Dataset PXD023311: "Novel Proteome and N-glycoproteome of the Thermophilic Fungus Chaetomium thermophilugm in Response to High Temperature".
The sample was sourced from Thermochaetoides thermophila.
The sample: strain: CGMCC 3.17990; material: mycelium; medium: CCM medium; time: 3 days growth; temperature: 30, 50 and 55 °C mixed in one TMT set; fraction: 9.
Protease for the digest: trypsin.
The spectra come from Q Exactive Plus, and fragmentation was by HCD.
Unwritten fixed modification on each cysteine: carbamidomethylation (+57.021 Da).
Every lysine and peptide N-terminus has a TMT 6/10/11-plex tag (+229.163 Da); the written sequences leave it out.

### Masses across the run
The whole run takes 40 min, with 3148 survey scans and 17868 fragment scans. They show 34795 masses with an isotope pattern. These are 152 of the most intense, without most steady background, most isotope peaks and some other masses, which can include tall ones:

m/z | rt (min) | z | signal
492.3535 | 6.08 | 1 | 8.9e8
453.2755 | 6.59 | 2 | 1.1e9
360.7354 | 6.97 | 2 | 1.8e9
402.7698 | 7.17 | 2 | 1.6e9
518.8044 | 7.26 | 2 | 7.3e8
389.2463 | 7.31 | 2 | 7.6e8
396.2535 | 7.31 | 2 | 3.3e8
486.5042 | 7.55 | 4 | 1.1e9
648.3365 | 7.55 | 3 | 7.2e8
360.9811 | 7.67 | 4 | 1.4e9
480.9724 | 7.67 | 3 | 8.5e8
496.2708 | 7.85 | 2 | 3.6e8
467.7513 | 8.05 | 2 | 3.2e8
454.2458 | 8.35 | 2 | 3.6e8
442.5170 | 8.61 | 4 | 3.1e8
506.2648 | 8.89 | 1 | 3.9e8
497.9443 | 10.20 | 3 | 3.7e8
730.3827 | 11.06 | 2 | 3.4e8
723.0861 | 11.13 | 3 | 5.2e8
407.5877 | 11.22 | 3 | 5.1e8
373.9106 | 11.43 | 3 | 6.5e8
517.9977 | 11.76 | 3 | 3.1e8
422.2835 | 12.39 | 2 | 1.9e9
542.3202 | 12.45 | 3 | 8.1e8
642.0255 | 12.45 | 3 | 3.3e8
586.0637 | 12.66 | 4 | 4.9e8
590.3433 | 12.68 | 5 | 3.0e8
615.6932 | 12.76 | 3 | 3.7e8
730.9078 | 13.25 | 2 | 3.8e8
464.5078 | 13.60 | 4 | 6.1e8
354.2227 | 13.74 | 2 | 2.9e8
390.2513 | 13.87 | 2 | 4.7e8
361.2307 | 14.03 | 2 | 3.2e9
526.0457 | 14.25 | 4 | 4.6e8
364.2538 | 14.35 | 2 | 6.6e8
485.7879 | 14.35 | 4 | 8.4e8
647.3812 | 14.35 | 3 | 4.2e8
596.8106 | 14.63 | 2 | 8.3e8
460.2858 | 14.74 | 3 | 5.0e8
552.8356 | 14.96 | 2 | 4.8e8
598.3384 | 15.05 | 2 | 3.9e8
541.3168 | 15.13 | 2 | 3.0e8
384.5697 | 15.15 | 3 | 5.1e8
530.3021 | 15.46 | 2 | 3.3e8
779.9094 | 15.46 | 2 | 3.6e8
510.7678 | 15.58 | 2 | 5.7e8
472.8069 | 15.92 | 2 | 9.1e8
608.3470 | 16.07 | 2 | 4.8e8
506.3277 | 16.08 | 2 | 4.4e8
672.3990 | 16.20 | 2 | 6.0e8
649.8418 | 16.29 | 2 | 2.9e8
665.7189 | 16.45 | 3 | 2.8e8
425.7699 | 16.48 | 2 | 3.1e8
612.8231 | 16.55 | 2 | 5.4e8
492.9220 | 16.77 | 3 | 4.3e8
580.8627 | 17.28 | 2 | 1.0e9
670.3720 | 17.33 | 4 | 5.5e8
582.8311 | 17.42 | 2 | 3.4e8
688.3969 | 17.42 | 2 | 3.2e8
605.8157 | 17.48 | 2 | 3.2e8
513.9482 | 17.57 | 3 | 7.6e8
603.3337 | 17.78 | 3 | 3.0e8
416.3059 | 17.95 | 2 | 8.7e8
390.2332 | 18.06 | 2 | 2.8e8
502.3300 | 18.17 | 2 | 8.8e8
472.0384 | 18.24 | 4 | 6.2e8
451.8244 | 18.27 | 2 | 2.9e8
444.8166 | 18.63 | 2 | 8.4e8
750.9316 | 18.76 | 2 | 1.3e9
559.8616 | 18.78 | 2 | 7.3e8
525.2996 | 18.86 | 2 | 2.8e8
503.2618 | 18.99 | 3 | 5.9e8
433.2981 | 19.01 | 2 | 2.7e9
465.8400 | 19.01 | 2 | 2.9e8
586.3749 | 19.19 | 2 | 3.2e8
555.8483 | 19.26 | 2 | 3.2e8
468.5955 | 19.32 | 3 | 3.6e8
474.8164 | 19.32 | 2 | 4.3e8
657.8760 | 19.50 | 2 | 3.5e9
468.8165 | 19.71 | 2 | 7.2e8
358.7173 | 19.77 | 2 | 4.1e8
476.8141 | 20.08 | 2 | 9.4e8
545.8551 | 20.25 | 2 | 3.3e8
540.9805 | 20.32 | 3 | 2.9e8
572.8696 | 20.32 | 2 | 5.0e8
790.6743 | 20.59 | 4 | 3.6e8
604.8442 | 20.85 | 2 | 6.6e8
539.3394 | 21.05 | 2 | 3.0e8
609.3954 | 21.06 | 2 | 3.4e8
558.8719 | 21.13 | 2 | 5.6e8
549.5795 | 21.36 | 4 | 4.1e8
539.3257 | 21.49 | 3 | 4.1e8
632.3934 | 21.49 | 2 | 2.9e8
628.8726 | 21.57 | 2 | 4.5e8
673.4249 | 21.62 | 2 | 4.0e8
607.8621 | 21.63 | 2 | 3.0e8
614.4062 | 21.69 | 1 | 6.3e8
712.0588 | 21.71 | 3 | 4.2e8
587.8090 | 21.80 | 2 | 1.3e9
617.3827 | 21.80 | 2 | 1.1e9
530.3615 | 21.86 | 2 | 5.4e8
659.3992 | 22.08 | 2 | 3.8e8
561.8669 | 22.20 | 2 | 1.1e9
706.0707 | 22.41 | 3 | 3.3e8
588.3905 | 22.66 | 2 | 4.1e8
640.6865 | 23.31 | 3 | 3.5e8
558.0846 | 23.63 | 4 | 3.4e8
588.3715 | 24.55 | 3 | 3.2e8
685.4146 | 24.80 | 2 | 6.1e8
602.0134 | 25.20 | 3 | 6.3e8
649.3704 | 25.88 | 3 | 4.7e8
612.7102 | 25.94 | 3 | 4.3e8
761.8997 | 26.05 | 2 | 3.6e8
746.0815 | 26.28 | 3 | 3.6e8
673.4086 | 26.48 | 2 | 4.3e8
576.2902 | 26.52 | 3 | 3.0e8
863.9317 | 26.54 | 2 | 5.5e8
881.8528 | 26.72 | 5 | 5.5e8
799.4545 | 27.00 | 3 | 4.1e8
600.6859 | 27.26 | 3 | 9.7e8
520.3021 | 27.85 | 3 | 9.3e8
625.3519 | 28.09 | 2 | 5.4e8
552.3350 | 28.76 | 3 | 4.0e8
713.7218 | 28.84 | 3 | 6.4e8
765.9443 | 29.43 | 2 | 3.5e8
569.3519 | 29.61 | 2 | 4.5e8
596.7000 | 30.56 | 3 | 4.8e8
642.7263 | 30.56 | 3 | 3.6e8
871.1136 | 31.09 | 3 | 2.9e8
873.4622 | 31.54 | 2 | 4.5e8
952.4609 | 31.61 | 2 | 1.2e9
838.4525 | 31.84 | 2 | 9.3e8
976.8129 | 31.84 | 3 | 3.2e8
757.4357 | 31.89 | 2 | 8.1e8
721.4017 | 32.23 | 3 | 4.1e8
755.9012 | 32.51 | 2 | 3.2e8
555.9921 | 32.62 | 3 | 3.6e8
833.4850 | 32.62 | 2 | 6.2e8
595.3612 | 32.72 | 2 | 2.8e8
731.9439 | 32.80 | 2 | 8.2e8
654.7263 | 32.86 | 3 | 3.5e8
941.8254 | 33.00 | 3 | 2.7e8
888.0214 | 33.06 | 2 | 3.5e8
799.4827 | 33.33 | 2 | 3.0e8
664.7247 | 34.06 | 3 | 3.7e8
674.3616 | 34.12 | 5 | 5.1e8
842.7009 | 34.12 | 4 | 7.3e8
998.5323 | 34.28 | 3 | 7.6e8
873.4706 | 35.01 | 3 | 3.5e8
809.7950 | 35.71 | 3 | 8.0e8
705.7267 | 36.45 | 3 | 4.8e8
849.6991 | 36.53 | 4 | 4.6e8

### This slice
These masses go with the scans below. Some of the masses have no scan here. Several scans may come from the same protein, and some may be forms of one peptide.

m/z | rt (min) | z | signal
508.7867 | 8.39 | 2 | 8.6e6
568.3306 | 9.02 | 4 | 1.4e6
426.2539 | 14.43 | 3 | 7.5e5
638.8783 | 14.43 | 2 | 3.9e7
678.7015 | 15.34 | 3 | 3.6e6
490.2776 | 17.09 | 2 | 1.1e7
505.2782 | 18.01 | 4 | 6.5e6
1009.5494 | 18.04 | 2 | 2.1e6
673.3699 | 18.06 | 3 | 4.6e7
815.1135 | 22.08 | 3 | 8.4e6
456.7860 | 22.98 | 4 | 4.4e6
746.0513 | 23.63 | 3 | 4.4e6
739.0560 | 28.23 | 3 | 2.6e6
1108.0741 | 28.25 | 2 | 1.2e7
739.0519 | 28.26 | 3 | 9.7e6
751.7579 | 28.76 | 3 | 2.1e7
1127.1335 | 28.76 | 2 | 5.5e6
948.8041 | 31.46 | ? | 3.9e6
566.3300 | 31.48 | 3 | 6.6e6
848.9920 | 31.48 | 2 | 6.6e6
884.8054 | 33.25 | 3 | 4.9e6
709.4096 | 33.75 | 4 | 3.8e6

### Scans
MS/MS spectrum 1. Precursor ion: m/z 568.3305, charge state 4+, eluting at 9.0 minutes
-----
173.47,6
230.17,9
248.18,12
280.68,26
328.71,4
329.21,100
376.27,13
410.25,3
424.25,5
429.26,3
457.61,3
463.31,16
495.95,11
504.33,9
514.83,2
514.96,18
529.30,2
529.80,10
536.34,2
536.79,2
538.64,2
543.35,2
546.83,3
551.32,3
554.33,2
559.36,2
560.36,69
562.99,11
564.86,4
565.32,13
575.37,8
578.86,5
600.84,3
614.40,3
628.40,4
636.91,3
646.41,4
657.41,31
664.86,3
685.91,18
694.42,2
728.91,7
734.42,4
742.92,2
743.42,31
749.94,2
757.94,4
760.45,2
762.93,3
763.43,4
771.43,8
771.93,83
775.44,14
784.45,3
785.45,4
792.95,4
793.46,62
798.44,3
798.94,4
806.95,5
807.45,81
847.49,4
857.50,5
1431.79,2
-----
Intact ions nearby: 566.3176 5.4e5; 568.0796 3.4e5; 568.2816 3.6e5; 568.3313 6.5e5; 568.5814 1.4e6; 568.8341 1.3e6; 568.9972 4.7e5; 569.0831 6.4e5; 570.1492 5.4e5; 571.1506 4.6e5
Top candidate: KRPASSAVDDGAPPSK
ID confidence: probable, 95%
Competing matches: nothing close
Protein: E3 ubiquitin protein ligase (CTHT_0025710, G0S619, Chaetomium thermophilum)
Fragment assignments:
mz,ion
376.27,y1+
463.31,y2+
560.36,y3+
280.68,y3++
657.41,y4+
329.21,y4++
543.35,b6++
578.86,b7++
628.40,b8++
685.91,b9++
457.61,b9+++
743.42,b10++
495.95,b10+++
771.93,b11++
514.96,b11+++
807.45,b12++
538.64,b12+++
734.42,b10-H2O++
762.93,b11-H2O++
763.43,b11-NH3++
798.44,b12-H2O++
798.94,b12-NH3++
230.17,tag ion

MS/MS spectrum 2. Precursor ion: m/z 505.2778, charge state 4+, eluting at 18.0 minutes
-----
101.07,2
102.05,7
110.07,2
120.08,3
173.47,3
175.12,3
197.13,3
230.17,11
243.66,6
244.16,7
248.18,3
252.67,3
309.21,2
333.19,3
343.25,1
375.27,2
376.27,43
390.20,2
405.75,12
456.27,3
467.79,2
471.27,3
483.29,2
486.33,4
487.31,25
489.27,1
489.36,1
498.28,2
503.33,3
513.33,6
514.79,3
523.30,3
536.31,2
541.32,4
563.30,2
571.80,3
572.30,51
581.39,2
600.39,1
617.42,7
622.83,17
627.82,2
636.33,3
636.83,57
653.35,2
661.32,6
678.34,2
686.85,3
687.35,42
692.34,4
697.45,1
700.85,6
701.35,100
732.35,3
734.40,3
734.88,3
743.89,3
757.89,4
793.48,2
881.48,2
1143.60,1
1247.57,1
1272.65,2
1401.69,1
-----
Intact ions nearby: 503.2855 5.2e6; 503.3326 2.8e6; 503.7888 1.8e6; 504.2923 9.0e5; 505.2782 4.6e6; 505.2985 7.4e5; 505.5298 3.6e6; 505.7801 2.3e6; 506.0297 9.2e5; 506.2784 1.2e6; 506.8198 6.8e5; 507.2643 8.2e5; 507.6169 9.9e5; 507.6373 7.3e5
Top candidate: IVRPDMSDEEIQK
ID confidence: confident, 99%
Competing matches: nothing close
Protein: t-SNARE coiled-coil homology domain-containing protein (CTHT_0048070, G0SAW9, Chaetomium thermophilum)
Fragment assignments:
mz,ion
376.27,y1+
252.67,y2++
617.42,y3+
309.21,y3++
343.25,b1+
405.75,b5++
471.27,b6++
514.79,b7++
1143.60,b8+
572.30,b8++
1272.65,b9+
636.83,b9++
1401.69,b10+
701.35,b10++
757.89,b11++
486.33,y2-H2O+
487.31,y2-NH3+
244.16,y2-NH3++
600.39,y3-NH3+
581.39,b3-NH3+
793.48,b5-NH3+
563.30,b8-H2O++
627.82,b9-H2O++
692.34,b10-H2O++
101.07,immonium Q
102.05,immonium E
230.17,tag ion

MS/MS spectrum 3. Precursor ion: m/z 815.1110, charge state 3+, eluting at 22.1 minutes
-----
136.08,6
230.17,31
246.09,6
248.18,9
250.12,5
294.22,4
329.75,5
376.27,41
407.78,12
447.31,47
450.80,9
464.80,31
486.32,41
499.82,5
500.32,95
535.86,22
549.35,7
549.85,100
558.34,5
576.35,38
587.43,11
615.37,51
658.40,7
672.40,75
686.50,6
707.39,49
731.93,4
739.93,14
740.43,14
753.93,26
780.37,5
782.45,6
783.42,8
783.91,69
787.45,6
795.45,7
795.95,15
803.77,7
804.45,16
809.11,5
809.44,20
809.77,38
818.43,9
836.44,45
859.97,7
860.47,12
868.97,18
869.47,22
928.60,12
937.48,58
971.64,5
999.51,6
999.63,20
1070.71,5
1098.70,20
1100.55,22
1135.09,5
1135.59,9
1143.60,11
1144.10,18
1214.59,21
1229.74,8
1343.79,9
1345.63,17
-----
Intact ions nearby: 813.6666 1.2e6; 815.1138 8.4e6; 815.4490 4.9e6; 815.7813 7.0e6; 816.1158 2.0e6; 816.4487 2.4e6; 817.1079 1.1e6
Top candidate: KVQNAVMNYTEMEAK
ID confidence: confident, 99%
Competing matches: nothing close
Protein: ENTH domain-containing protein (CTHT_0055380, G0SBZ9, Chaetomium thermophilum)
Fragment assignments:
mz,ion
376.27,y1+
447.31,y2+
576.35,y3+
707.39,y4+
836.44,y5+
937.48,y6+
1100.55,y7+
1214.59,y8+
1345.63,y9+
587.43,b1+
294.22,b1++
686.50,b2+
407.78,b3++
928.60,b4+
464.80,b4++
999.63,b5+
500.32,b5++
1098.70,b6+
549.85,b6++
1229.74,b7+
615.37,b7++
1343.79,b8+
672.40,b8++
753.93,b9++
804.45,b10++
868.97,b11++
558.34,y3-H2O+
818.43,y5-H2O+
795.45,b10-H2O++
795.95,b10-NH3++
859.97,b11-H2O++
860.47,b11-NH3++
971.64,a5+
1070.71,a6+
809.11,precursor-H2O+++
809.44,precursor-NH3+++
246.09,internal MN
136.08,immonium Y
230.17,tag ion
809.77,precursor-NH3+++ isotope
869.47,b11++ isotope

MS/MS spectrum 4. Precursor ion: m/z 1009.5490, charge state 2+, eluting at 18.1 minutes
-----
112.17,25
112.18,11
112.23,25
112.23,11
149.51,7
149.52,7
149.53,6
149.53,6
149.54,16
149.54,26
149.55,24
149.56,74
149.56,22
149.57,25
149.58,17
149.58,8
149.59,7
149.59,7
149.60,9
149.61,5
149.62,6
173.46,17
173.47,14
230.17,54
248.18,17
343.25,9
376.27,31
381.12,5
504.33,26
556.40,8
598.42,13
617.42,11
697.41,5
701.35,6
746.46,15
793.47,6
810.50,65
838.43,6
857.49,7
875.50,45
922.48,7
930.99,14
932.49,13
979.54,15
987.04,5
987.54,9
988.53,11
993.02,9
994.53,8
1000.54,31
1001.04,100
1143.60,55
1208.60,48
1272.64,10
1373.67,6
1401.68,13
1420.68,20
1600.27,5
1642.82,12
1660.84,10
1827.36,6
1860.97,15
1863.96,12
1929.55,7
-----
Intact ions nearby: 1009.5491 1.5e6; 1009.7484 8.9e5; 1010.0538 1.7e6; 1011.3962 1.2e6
Same neutral mass as scan 2, in a different charge state and at about the same time. Shared peaks include scan 2's b1+, b8+, b9+, b10+, b10++, y1+ and y3+.
Top candidate: IVRPDMSDEEIQK
ID confidence: confident, 99%
Competing matches: nothing close
Protein: t-SNARE coiled-coil homology domain-containing protein (CTHT_0048070, G0SAW9, Chaetomium thermophilum)
Fragment assignments:
mz,ion
376.27,y1+
504.33,y2+
617.42,y3+
746.46,y4+
875.50,y5+
1208.60,y8+
1420.68,y10+
838.43,y12++
343.25,b1+
598.42,b3+
810.50,b5+
1143.60,b8+
1272.64,b9+
1401.68,b10+
701.35,b10++
1642.82,b12+
857.49,y5-H2O+
793.47,b5-NH3+
1000.54,precursor-H2O++
1001.04,precursor-NH3++
230.17,tag ion

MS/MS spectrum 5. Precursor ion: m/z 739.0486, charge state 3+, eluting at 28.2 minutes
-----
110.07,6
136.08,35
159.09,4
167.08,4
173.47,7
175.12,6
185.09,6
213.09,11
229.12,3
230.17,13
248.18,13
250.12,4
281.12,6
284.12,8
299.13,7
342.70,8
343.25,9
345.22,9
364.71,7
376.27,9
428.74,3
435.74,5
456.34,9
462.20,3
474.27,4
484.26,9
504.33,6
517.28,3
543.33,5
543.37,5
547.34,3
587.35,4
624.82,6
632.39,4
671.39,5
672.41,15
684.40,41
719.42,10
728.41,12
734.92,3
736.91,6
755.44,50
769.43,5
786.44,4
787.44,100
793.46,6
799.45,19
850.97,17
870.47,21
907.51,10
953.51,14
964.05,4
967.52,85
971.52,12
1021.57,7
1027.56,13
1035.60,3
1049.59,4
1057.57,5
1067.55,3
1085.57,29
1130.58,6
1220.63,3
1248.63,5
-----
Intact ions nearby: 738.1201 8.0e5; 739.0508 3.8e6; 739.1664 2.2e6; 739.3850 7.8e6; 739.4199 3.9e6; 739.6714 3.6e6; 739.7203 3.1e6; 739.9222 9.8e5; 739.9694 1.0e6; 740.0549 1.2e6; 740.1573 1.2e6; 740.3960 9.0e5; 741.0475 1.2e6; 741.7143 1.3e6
Top candidate: LLSEDPSNYPDAPLEGIR
ID confidence: confident, 99%
Competing matches: nothing close
Protein: Putative oxysterol binding protein (CTHT_0051110, G0SDA8, Chaetomium thermophilum)
Fragment assignments:
mz,ion
175.12,y1+
345.22,y3+
474.27,y4+
587.35,y5+
684.40,y6+
342.70,y6++
755.44,y7+
870.47,y8+
967.52,y9+
484.26,y9++
1130.58,y10+
343.25,b1+
456.34,b2+
543.37,b3+
672.41,b4+
787.44,b5+
971.52,b7+
1085.57,b8+
1248.63,b9+
769.43,b5-H2O+
953.51,b7-H2O+
1067.55,b8-H2O+
1057.57,a8+
1220.63,a9+
167.08,internal PS-H2O
185.09,internal PS
213.09,internal DP
281.12,internal PSN-H2O
284.12,internal PDA
299.13,internal PSN
462.20,internal PSNY
136.08,immonium Y
230.17,tag ion

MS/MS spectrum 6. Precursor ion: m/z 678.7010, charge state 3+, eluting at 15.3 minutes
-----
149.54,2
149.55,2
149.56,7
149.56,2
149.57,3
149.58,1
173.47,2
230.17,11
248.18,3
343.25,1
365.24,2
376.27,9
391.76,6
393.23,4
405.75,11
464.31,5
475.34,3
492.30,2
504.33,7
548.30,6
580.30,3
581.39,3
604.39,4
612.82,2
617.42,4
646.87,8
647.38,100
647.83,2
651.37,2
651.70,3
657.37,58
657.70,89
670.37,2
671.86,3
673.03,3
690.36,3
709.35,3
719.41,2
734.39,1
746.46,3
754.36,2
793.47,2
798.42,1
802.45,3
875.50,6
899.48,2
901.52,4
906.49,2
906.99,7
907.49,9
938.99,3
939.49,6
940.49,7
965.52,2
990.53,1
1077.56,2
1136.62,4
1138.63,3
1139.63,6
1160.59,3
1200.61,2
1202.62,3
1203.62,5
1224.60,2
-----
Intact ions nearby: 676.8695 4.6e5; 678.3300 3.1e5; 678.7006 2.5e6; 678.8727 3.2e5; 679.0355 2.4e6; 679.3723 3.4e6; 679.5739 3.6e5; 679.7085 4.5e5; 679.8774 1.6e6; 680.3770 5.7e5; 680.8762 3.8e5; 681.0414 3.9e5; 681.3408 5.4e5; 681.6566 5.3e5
Compared with scan 4, the neutral mass is about 16.00 Da heavier. Recurring here: scan 4's b1+, y1+, y2+, y3+, y4+ and y5+. Moved by the same mass, divided by the ion's charge: scan 4's b10++ to 709.35, y8+ to 1224.60.
Top candidate: IVRPDM[Oxidation]SDEEIQK
ID confidence: probable, 90%
Competing matches: nothing close
Protein: t-SNARE coiled-coil homology domain-containing protein (CTHT_0048070, G0SAW9, Chaetomium thermophilum)
Fragment assignments:
mz,ion
376.27,y1+
504.33,y2+
617.42,y3+
746.46,y4+
875.50,y5+
990.53,y6+
1077.56,y7+
1224.60,y8+
343.25,b1+
405.75,b5++
580.30,b8++
709.35,b10++
1160.59,y8-CH4SO+
581.39,b3-NH3+
793.47,b5-NH3+
657.37,precursor-CH4SO+++
673.03,precursor-NH3+++
230.17,tag ion
657.70,precursor-CH4SO+++ isotope

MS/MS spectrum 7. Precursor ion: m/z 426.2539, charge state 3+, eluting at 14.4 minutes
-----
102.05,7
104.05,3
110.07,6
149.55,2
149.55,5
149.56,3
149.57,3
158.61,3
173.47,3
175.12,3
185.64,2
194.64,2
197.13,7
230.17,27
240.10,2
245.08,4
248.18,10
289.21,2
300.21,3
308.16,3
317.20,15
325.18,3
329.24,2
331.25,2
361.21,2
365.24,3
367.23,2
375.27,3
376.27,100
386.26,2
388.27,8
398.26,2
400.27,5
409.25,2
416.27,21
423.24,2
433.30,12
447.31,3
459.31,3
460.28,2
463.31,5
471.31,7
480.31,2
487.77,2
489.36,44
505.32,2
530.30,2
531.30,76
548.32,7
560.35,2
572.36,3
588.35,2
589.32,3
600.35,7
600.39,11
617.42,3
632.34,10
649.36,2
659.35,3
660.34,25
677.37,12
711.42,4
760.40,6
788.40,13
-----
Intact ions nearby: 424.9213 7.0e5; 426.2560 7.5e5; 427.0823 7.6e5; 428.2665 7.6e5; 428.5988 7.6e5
Top candidate: SVDEQLK
ID confidence: confident, 98%
Competing matches: nothing close
Protein: Putative oxysterol binding protein (CTHT_0051110, G0SDA8, Chaetomium thermophilum)
Fragment assignments:
mz,ion
376.27,y1+
489.36,y2+
617.42,y3+
317.20,b1+
416.27,b2+
531.30,b3+
660.34,b4+
788.40,b5+
600.39,y3-NH3+
398.26,b2-H2O+
289.21,a1+
388.27,a2+
632.34,a4+
760.40,a5+
245.08,internal DE
102.05,immonium E
230.17,tag ion

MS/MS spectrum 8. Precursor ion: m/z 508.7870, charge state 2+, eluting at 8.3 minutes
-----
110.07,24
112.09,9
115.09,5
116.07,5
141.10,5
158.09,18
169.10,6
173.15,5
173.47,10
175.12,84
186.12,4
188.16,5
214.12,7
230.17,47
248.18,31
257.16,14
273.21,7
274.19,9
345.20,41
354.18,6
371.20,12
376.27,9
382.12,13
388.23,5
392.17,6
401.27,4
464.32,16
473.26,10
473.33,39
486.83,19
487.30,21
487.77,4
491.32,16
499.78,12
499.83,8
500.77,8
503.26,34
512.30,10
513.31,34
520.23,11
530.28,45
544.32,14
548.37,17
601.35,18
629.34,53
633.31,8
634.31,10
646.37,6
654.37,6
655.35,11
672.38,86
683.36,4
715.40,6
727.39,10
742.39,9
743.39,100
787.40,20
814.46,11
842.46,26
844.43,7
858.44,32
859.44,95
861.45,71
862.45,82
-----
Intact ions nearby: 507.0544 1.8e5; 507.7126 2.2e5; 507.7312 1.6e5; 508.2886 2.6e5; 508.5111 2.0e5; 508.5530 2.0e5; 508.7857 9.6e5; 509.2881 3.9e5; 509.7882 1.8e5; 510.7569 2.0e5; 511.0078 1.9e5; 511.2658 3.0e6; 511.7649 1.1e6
Top candidate: DQGVNVR
ID confidence: confident, 99%
Competing matches: nothing close
Protein: ENTH domain-containing protein (CTHT_0055380, G0SBZ9, Chaetomium thermophilum)
Fragment assignments:
mz,ion
175.12,y1+
274.19,y2+
388.23,y3+
487.30,y4+
544.32,y5+
672.38,y6+
345.20,b1+
473.26,b2+
530.28,b3+
629.34,b4+
743.39,b5+
842.46,b6+
158.09,y1-NH3+
257.16,y2-NH3+
371.20,y3-NH3+
655.35,y6-NH3+
601.35,a4+
715.40,a5+
814.46,a6+
499.78,precursor-H2O++
186.12,internal VN-CO
214.12,internal VN
112.09,immonium R-NH3
230.17,tag ion

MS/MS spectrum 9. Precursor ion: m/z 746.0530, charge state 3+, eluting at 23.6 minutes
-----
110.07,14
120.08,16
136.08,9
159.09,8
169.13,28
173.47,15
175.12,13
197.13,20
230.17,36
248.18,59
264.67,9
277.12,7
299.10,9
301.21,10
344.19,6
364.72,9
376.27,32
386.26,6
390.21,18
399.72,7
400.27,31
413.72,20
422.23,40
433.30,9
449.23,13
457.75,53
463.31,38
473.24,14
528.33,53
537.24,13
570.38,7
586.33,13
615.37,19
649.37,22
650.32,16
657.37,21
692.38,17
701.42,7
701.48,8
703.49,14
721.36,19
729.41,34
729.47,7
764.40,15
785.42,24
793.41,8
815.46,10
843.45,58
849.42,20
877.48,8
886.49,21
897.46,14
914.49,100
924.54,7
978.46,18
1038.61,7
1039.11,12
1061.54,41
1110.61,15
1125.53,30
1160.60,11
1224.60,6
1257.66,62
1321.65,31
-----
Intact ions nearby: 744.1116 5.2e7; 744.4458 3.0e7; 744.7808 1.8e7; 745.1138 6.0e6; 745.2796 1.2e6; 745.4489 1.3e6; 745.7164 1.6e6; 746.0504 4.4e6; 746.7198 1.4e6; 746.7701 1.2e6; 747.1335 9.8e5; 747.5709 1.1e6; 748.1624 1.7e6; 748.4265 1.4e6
Top candidate: AVQSNNAPVFEQALM[Oxidation]GSAR with an M+1 precursor
ID confidence: confident, 99%
Competing matches: nothing close
Protein: t-SNARE coiled-coil homology domain-containing protein (CTHT_0048070, G0SAW9, Chaetomium thermophilum)
Fragment assignments:
mz,ion
175.12,y1+
390.21,y4+
537.24,y5+
650.32,y6+
721.36,y7+
849.42,y8+
978.46,y9+
1125.53,y10+
1224.60,y11+
1321.65,y12+
301.21,b1+
400.27,b2+
528.33,b3+
615.37,b4+
729.41,b5+
843.45,b6+
914.49,b7+
1110.61,b9+
473.24,y5-CH4SO+
586.33,y6-CH4SO+
657.37,y7-CH4SO+
785.42,y8-CH4SO+
1061.54,y10-CH4SO+
1160.60,y11-CH4SO+
1257.66,y12-CH4SO+
897.46,b7-NH3+
815.46,a6+
886.49,a7+
169.13,internal PV-CO
197.13,internal PV
277.12,internal FE
344.19,internal PVF
120.08,immonium F
230.17,tag ion

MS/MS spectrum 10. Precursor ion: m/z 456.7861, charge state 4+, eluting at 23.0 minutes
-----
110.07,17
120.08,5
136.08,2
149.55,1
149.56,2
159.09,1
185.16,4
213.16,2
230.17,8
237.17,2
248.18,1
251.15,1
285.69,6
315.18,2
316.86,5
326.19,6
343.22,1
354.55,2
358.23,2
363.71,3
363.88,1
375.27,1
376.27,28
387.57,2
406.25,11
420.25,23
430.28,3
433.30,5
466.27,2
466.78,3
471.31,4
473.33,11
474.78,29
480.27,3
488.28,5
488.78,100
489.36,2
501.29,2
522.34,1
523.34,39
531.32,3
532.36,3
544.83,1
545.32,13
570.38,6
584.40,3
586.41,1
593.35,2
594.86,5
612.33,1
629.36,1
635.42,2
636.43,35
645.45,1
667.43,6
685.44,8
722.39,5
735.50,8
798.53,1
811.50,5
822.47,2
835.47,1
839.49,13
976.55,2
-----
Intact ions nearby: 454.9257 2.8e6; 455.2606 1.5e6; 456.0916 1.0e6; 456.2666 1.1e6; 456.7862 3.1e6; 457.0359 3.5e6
Top candidate: RDQPLHIVLFK
ID confidence: confident, 99%
Competing matches: nothing close
Protein: PSP1 C-terminal domain-containing protein (CTHT_0002170, G0RZ95, Chaetomium thermophilum)
Fragment assignments:
mz,ion
376.27,y1+
523.34,y2+
636.43,y3+
735.50,y4+
501.29,b2+
251.15,b2++
629.36,b3+
315.18,b3++
363.71,b4++
839.49,b5+
420.25,b5++
976.55,b6+
488.78,b6++
326.19,b6+++
545.32,b7++
363.88,b7+++
594.86,b8++
612.33,b3-NH3+
822.47,b5-NH3+
480.27,b6-NH3++
811.50,a5+
185.16,internal IV-CO
213.16,internal IV
110.07,immonium H
120.08,immonium F
230.17,tag ion
Probably co-isolated: QLITIPPK, 3+, precursor 456.64. Ions: b2+ 471.31, y2+ 473.33, y3+ 570.38, b3+ 584.40, b4+ 685.44, b5+ 798.53

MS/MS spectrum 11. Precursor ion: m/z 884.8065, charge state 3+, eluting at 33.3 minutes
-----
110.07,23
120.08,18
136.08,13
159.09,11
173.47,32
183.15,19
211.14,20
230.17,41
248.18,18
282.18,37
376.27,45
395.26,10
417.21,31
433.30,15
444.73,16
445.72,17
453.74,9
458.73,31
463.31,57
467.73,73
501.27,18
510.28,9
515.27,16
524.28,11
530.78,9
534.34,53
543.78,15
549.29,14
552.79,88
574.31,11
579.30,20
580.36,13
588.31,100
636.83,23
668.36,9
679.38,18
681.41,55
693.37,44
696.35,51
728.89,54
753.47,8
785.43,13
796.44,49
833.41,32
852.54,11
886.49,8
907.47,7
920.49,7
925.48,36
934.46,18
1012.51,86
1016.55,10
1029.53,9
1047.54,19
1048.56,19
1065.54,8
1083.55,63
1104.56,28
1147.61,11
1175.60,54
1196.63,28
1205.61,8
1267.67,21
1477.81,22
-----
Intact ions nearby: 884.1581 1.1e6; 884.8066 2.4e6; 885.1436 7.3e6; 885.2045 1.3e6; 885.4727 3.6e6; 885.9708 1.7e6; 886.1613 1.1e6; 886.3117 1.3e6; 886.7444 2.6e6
Top candidate: DGFFHTIGAPLALASEDFASK
ID confidence: confident, 99%
Competing matches: nothing close
Protein: Putative FAD binding protein (CTHT_0047620, G0SAS8, Chaetomium thermophilum)
Fragment assignments:
mz,ion
376.27,y1+
463.31,y2+
534.34,y3+
681.41,y4+
796.44,y5+
925.48,y6+
1012.51,y7+
1083.55,y8+
1196.63,y9+
1267.67,y10+
1477.81,y12+
549.29,b3+
696.35,b4+
833.41,b5+
417.21,b5++
934.46,b6+
467.73,b6++
1047.54,b7+
524.28,b7++
1104.56,b8+
552.79,b8++
1175.60,b9+
588.31,b9++
636.83,b10++
693.37,b11++
728.89,b12++
785.43,b13++
907.47,y6-H2O+
1065.54,y8-H2O+
458.73,b6-H2O++
1029.53,b7-H2O+
515.27,b7-H2O++
543.78,b8-H2O++
579.30,b9-H2O++
668.36,a4+
1147.61,a9+
183.15,internal PL-CO
211.14,internal PL
282.18,internal APL
395.26,internal PLAL
110.07,immonium H
120.08,immonium F
230.17,tag ion

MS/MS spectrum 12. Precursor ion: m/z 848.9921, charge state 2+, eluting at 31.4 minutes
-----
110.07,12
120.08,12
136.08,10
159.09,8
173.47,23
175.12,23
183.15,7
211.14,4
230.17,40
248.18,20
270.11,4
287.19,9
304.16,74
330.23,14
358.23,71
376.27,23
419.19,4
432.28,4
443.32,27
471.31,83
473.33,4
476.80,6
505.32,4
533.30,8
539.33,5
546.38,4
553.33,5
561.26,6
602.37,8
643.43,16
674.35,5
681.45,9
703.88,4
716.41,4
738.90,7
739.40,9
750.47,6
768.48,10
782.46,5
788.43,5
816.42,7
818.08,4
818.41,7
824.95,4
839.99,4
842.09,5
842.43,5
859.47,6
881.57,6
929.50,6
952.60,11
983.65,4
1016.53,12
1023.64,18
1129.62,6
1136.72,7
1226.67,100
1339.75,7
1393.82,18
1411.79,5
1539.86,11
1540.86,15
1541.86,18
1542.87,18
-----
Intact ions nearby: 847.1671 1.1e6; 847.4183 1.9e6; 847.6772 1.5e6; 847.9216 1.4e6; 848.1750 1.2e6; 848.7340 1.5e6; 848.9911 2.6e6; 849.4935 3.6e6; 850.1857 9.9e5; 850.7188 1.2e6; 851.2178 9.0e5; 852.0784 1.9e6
Top candidate: GAIPLSLAAIAADER
ID confidence: confident, 99%
Competing matches: nothing close
Protein: Putative oxysterol binding protein (CTHT_0051110, G0SDA8, Chaetomium thermophilum)
Fragment assignments:
mz,ion
175.12,y1+
304.16,y2+
419.19,y3+
561.26,y5+
674.35,y6+
816.42,y8+
929.50,y9+
1016.53,y10+
1129.62,y11+
1226.67,y12+
1339.75,y13+
287.19,b1+
358.23,b2+
471.31,b3+
681.45,b5+
768.48,b6+
881.57,b7+
952.60,b8+
1023.64,b9+
1136.72,b10+
1393.82,b13+
750.47,b6-H2O+
330.23,a2+
443.32,a3+
839.99,precursor-H2O++
183.15,internal IP-CO
211.14,internal IP
553.33,internal PLSLAA
230.17,tag ion

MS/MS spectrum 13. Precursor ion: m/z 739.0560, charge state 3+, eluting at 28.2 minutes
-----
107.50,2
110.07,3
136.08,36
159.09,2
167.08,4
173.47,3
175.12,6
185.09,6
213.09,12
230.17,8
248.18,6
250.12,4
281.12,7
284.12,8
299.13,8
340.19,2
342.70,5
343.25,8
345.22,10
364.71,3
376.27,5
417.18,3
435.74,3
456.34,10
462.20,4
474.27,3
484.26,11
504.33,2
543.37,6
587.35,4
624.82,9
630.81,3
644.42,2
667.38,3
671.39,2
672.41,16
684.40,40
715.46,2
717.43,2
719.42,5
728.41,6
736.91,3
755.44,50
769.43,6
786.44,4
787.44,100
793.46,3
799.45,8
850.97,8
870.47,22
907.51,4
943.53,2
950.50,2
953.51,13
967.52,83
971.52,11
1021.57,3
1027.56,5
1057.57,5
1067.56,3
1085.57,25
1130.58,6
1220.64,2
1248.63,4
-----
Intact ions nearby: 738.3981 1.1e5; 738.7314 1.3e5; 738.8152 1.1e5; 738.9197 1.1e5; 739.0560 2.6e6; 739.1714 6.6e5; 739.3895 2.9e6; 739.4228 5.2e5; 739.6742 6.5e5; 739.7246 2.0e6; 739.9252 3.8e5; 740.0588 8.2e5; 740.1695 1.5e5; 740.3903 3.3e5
The same precursor as scan 5 and at about the same time. Recurring here: scan 5's y5+, y6+, y6++, y7+, y8+, y9+, y9++ and y10+.
Top candidate: LLSEDPSNYPDAPLEGIR
ID confidence: probable, 90%
Competing matches: nothing close
Protein: Putative oxysterol binding protein (CTHT_0051110, G0SDA8, Chaetomium thermophilum)
Fragment assignments:
mz,ion
175.12,y1+
345.22,y3+
474.27,y4+
587.35,y5+
684.40,y6+
342.70,y6++
755.44,y7+
870.47,y8+
967.52,y9+
484.26,y9++
1130.58,y10+
343.25,b1+
456.34,b2+
543.37,b3+
672.41,b4+
787.44,b5+
971.52,b7+
1085.57,b8+
1248.63,b9+
667.38,y6-NH3+
950.50,y9-NH3+
769.43,b5-H2O+
953.51,b7-H2O+
1067.56,b8-H2O+
644.42,a4+
943.53,a7+
1057.57,a8+
1220.64,a9+
167.08,internal PS-H2O
185.09,internal PS
213.09,internal DP
281.12,internal PSN-H2O
284.12,internal PDA
299.13,internal PSN
340.19,internal PLE
462.20,internal PSNY
136.08,immonium Y
230.17,tag ion

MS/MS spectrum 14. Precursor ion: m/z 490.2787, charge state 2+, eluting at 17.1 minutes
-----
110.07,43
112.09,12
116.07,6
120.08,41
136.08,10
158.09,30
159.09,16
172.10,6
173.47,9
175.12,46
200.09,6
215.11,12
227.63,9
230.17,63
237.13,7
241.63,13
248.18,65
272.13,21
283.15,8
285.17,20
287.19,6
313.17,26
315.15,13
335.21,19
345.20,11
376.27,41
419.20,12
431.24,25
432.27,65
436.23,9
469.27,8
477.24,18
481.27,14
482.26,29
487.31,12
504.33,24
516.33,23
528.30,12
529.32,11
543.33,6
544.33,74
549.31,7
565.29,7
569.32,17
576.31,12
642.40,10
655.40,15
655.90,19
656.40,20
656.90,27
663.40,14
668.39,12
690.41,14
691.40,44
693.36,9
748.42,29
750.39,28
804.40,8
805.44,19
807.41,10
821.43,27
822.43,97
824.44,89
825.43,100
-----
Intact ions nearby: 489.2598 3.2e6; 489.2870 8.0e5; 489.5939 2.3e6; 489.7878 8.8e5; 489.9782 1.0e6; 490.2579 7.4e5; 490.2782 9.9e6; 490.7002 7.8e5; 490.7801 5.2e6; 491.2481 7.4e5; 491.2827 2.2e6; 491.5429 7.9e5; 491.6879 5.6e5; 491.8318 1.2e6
Top candidate: GGSLFGGR
ID confidence: confident, 99%
Competing matches: nothing close
Protein: Putative oxysterol binding protein (CTHT_0051110, G0SDA8, Chaetomium thermophilum)
Fragment assignments:
mz,ion
175.12,y1+
436.23,y4+
549.31,y5+
693.36,y7+
287.19,b1+
431.24,b3+
544.33,b4+
691.40,b5+
748.42,b6+
805.44,b7+
158.09,y1-NH3+
215.11,y2-NH3+
272.13,y3-NH3+
419.20,y4-NH3+
516.33,a4+
663.40,a5+
481.27,precursor-H2O++
112.09,immonium R-NH3
120.08,immonium F
230.17,tag ion

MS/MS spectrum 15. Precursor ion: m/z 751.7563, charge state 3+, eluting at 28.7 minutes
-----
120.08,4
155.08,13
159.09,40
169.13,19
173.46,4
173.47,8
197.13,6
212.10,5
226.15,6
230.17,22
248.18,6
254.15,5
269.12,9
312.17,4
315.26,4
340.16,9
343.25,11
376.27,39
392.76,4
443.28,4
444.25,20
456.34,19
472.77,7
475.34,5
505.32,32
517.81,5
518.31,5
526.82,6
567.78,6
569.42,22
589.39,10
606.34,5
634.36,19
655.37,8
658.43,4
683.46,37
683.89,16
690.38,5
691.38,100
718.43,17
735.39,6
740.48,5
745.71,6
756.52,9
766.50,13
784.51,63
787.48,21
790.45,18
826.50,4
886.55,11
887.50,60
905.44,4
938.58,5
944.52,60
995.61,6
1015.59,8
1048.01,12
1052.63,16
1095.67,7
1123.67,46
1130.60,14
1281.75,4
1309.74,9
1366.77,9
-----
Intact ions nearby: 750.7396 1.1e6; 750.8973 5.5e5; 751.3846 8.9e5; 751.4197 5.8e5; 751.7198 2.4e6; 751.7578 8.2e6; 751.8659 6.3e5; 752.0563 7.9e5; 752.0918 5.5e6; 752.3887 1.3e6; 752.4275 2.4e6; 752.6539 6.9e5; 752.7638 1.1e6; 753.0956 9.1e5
Top candidate: IIINTPGGGAWGPVGEEK
ID confidence: confident, 99%
Competing matches: nothing close
Protein: Putative oxysterol binding protein (CTHT_0051110, G0SDA8, Chaetomium thermophilum)
Fragment assignments:
mz,ion
376.27,y1+
505.32,y2+
634.36,y3+
691.38,y4+
790.45,y5+
887.50,y6+
444.25,y6++
944.52,y7+
472.77,y7++
1130.60,y8+
735.39,y13++
343.25,b1+
456.34,b2+
569.42,b3+
683.46,b4+
784.51,b5+
938.58,b7+
995.61,b8+
1052.63,b9+
1123.67,b10+
1309.74,b11+
1366.77,b12+
766.50,b5-H2O+
315.26,a1+
756.52,a5+
1095.67,a10+
1281.75,a11+
155.08,internal PG
169.13,internal PV-CO
197.13,internal PV
212.10,internal PGG
254.15,internal GPV
269.12,internal PGGG
340.16,internal PGGGA
159.09,immonium W
230.17,tag ion

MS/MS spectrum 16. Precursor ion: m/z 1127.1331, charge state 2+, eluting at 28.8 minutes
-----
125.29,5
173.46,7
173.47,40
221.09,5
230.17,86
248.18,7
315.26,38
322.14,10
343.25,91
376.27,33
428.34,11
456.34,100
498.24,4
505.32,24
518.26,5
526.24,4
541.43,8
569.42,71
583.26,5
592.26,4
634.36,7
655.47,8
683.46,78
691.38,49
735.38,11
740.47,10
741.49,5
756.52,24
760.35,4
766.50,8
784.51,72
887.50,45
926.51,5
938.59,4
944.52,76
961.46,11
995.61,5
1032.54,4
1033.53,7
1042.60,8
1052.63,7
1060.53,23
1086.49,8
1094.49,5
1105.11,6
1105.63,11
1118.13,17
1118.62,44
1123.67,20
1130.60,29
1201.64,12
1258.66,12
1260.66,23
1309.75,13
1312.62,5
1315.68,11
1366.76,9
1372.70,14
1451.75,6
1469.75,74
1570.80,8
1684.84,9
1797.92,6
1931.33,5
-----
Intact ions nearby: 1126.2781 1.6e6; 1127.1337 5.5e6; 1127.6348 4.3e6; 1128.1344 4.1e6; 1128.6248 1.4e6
Same neutral mass as scan 15, at another charge and at about the same time. The peaks in common include scan 15's y1+, y2+, y3+, y4+, y6+, y7+, y8+ and y13++.
Top candidate: IIINTPGGGAWGPVGEEK
ID confidence: confident, 99%
Competing matches: nothing close
Protein: Putative oxysterol binding protein (CTHT_0051110, G0SDA8, Chaetomium thermophilum)
Fragment assignments:
mz,ion
376.27,y1+
505.32,y2+
634.36,y3+
691.38,y4+
887.50,y6+
944.52,y7+
1130.60,y8+
1201.64,y9+
1258.66,y10+
1315.68,y11+
1372.70,y12+
1469.75,y13+
735.38,y13++
1570.80,y14+
1684.84,y15+
1797.92,y16+
343.25,b1+
456.34,b2+
569.42,b3+
683.46,b4+
784.51,b5+
938.59,b7+
995.61,b8+
1052.63,b9+
1123.67,b10+
1309.75,b11+
1366.76,b12+
926.51,y7-H2O+
1451.75,y13-H2O+
766.50,b5-H2O+
315.26,a1+
428.34,a2+
541.43,a3+
655.47,a4+
756.52,a5+
1118.13,precursor-H2O++
1118.62,precursor-NH3++
526.24,internal PGGGAW
230.17,tag ion

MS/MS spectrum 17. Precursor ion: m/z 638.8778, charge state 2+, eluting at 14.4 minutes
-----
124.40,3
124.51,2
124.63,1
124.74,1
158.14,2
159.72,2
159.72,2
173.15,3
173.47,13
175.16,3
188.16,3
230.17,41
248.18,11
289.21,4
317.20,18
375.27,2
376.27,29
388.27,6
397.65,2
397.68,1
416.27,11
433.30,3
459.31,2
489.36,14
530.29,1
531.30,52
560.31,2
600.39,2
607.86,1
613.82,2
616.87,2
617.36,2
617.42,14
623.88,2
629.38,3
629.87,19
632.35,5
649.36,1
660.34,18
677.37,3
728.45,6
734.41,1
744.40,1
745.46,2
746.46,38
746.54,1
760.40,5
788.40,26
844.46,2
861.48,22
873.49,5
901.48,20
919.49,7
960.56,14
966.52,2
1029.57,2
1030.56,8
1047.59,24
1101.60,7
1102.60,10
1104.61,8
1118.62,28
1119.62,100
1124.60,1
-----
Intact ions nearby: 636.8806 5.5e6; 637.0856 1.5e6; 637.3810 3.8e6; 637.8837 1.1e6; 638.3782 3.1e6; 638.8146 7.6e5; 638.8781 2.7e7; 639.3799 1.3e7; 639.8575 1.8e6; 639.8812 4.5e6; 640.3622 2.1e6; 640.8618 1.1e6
The same neutral mass as scan 7, at another charge and at about the same time. Recurring here: that scan's b1+, b2+, b3+, b4+, b5+, y1+, y2+ and y3+.
Top candidate: SVDEQLK
ID confidence: confident, 99%
Competing matches: nothing close
Protein: Putative oxysterol binding protein (CTHT_0051110, G0SDA8, Chaetomium thermophilum)
Fragment assignments:
mz,ion
376.27,y1+
489.36,y2+
617.42,y3+
746.46,y4+
861.48,y5+
960.56,y6+
317.20,b1+
416.27,b2+
531.30,b3+
660.34,b4+
788.40,b5+
901.48,b6+
600.39,y3-NH3+
728.45,y4-H2O+
844.46,y5-NH3+
289.21,a1+
388.27,a2+
632.35,a4+
760.40,a5+
873.49,a6+
629.87,precursor-H2O++
230.17,tag ion

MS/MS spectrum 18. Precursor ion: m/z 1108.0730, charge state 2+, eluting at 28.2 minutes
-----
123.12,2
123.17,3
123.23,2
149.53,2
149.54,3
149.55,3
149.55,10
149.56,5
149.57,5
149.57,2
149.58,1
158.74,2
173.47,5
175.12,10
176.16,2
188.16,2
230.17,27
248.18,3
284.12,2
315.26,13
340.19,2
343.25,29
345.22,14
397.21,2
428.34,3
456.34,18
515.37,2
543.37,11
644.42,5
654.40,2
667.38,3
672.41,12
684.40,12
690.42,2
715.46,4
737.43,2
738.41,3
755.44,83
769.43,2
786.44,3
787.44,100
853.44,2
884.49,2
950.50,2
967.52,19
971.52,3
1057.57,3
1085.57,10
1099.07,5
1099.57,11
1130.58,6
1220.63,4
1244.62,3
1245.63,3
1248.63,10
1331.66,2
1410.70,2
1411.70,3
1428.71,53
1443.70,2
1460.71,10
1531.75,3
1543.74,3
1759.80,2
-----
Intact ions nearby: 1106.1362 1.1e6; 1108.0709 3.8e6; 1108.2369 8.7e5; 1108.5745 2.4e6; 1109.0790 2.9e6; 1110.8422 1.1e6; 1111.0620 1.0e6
The same neutral mass as scan 5, in a different charge state and at about the same time. Recurring here: that scan's b8+, b9+, y1+, y3+, y6+, y7+, y9+ and y10+.
Top candidate: LLSEDPSNYPDAPLEGIR
ID confidence: confident, 99%
Competing matches: nothing close
Protein: Putative oxysterol binding protein (CTHT_0051110, G0SDA8, Chaetomium thermophilum)
Fragment assignments:
mz,ion
175.12,y1+
345.22,y3+
684.40,y6+
755.44,y7+
967.52,y9+
1130.58,y10+
1244.62,y11+
1331.66,y12+
1428.71,y13+
1543.74,y14+
1759.80,y16+
343.25,b1+
456.34,b2+
543.37,b3+
672.41,b4+
787.44,b5+
884.49,b6+
971.52,b7+
1085.57,b8+
1248.63,b9+
1460.71,b11+
1531.75,b12+
667.38,y6-NH3+
737.43,y7-H2O+
738.41,y7-NH3+
853.44,y8-NH3+
950.50,y9-NH3+
1410.70,y13-H2O+
654.40,b4-H2O+
769.43,b5-H2O+
315.26,a1+
428.34,a2+
515.37,a3+
644.42,a4+
1057.57,a8+
1220.63,a9+
1099.07,precursor-H2O++
1099.57,precursor-NH3++
284.12,internal PDA
340.19,internal PLE
397.21,internal DAPL
230.17,tag ion
1245.63,y11+ isotope

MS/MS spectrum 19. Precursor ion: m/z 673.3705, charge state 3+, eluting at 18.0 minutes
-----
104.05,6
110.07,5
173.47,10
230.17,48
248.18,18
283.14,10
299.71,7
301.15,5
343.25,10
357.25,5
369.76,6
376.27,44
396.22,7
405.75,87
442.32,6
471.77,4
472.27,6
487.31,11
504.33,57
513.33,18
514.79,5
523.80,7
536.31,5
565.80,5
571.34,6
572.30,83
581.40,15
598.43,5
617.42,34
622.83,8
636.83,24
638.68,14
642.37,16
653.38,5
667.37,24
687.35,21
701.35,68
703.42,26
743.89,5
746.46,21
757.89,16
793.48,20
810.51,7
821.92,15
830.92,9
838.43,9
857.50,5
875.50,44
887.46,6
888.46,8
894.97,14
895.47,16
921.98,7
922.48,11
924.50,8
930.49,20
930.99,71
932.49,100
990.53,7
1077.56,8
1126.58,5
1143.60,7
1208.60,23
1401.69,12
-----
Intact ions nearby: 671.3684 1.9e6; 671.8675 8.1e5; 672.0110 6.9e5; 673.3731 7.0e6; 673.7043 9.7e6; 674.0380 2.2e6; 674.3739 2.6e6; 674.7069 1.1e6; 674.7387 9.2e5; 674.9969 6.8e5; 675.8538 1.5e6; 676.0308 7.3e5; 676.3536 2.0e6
The same neutral mass as scan 4, at another charge and at about the same time. The peaks in common include that scan's b10++, y1+, y2+, y3+, y4+, y5+, y8+ and y12++.
Top candidate: IVRPDMSDEEIQK
ID confidence: confident, 99%
Competing matches: nothing close
Protein: t-SNARE coiled-coil homology domain-containing protein (CTHT_0048070, G0SAW9, Chaetomium thermophilum)
Fragment assignments:
mz,ion
376.27,y1+
504.33,y2+
617.42,y3+
746.46,y4+
875.50,y5+
990.53,y6+
1077.56,y7+
1208.60,y8+
838.43,y12++
343.25,b1+
442.32,b2+
598.43,b3+
299.71,b3++
810.51,b5+
405.75,b5++
514.79,b7++
1143.60,b8+
572.30,b8++
636.83,b9++
1401.69,b10+
701.35,b10++
757.89,b11++
821.92,b12++
487.31,y2-NH3+
857.50,y5-H2O+
581.40,b3-NH3+
793.48,b5-NH3+
1126.58,b8-NH3+
667.37,precursor-H2O+++
104.05,immonium M
230.17,tag ion

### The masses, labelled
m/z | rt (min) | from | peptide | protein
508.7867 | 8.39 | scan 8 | DQGVNVR | ENTH domain-containing protein (G0SBZ9)
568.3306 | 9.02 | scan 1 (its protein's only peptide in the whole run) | KRPASSAVDDGAPPSK | E3 ubiquitin protein ligase (G0S619) (rests on one peptide)
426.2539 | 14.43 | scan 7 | SVDEQLK | Putative oxysterol binding protein (G0SDA8)
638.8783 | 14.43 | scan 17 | SVDEQLK | Putative oxysterol binding protein (G0SDA8)
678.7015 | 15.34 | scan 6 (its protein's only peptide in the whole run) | IVRPDM[Oxidation]SDEEIQK | t-SNARE coiled-coil homology domain-containing protein (G0SAW9) (rests on one peptide)
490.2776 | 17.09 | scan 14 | GGSLFGGR | Putative oxysterol binding protein (G0SDA8)
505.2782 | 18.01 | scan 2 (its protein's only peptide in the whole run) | IVRPDMSDEEIQK | t-SNARE coiled-coil homology domain-containing protein (G0SAW9) (rests on one peptide)
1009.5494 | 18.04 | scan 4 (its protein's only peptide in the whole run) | IVRPDMSDEEIQK | t-SNARE coiled-coil homology domain-containing protein (G0SAW9) (rests on one peptide)
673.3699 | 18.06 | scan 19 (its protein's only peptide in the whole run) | IVRPDMSDEEIQK | t-SNARE coiled-coil homology domain-containing protein (G0SAW9) (rests on one peptide)
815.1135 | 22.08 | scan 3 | KVQNAVMNYTEMEAK | ENTH domain-containing protein (G0SBZ9)
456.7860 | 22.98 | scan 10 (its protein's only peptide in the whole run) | RDQPLHIVLFK | PSP1 C-terminal domain-containing protein (G0RZ95) (rests on one peptide)
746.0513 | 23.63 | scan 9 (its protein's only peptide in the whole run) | AVQSNNAPVFEQALM[Oxidation]GSAR with an M+1 precursor | t-SNARE coiled-coil homology domain-containing protein (G0SAW9) (rests on one peptide)
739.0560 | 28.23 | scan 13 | LLSEDPSNYPDAPLEGIR | Putative oxysterol binding protein (G0SDA8)
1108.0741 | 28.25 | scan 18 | LLSEDPSNYPDAPLEGIR | Putative oxysterol binding protein (G0SDA8)
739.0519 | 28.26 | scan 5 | LLSEDPSNYPDAPLEGIR | Putative oxysterol binding protein (G0SDA8)
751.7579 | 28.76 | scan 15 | IIINTPGGGAWGPVGEEK | Putative oxysterol binding protein (G0SDA8)
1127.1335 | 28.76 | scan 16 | IIINTPGGGAWGPVGEEK | Putative oxysterol binding protein (G0SDA8)
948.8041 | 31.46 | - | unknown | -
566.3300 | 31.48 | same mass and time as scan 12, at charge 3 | GAIPLSLAAIAADER | Putative oxysterol binding protein (G0SDA8)
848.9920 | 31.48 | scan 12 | GAIPLSLAAIAADER | Putative oxysterol binding protein (G0SDA8)
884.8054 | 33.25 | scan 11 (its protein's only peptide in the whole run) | DGFFHTIGAPLALASEDFASK | Putative FAD binding protein (G0SAS8) (rests on one peptide)
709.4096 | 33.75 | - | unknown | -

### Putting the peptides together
- Scans 2, 4, 6, 9 and 19: 2 peptides of t-SNARE coiled-coil homology domain-containing protein (CTHT_0048070, G0SAW9, Chaetomium thermophilum). These scans cover residues 186-217 of its 470 residues.
- Scans 3 and 8: 2 peptides of ENTH domain-containing protein (CTHT_0055380, G0SBZ9, Chaetomium thermophilum). These scans cover residues 24-38 and 134-140 of its 506 residues.
- Scans 5, 7, 12, 13, 14, 15, 16, 17 and 18: 5 peptides of Putative oxysterol binding protein (CTHT_0051110, G0SDA8, Chaetomium thermophilum). These scans cover residues 78-85, 289-303, 1073-1090, 1709-1715 and 2350-2367 of its 2394 residues.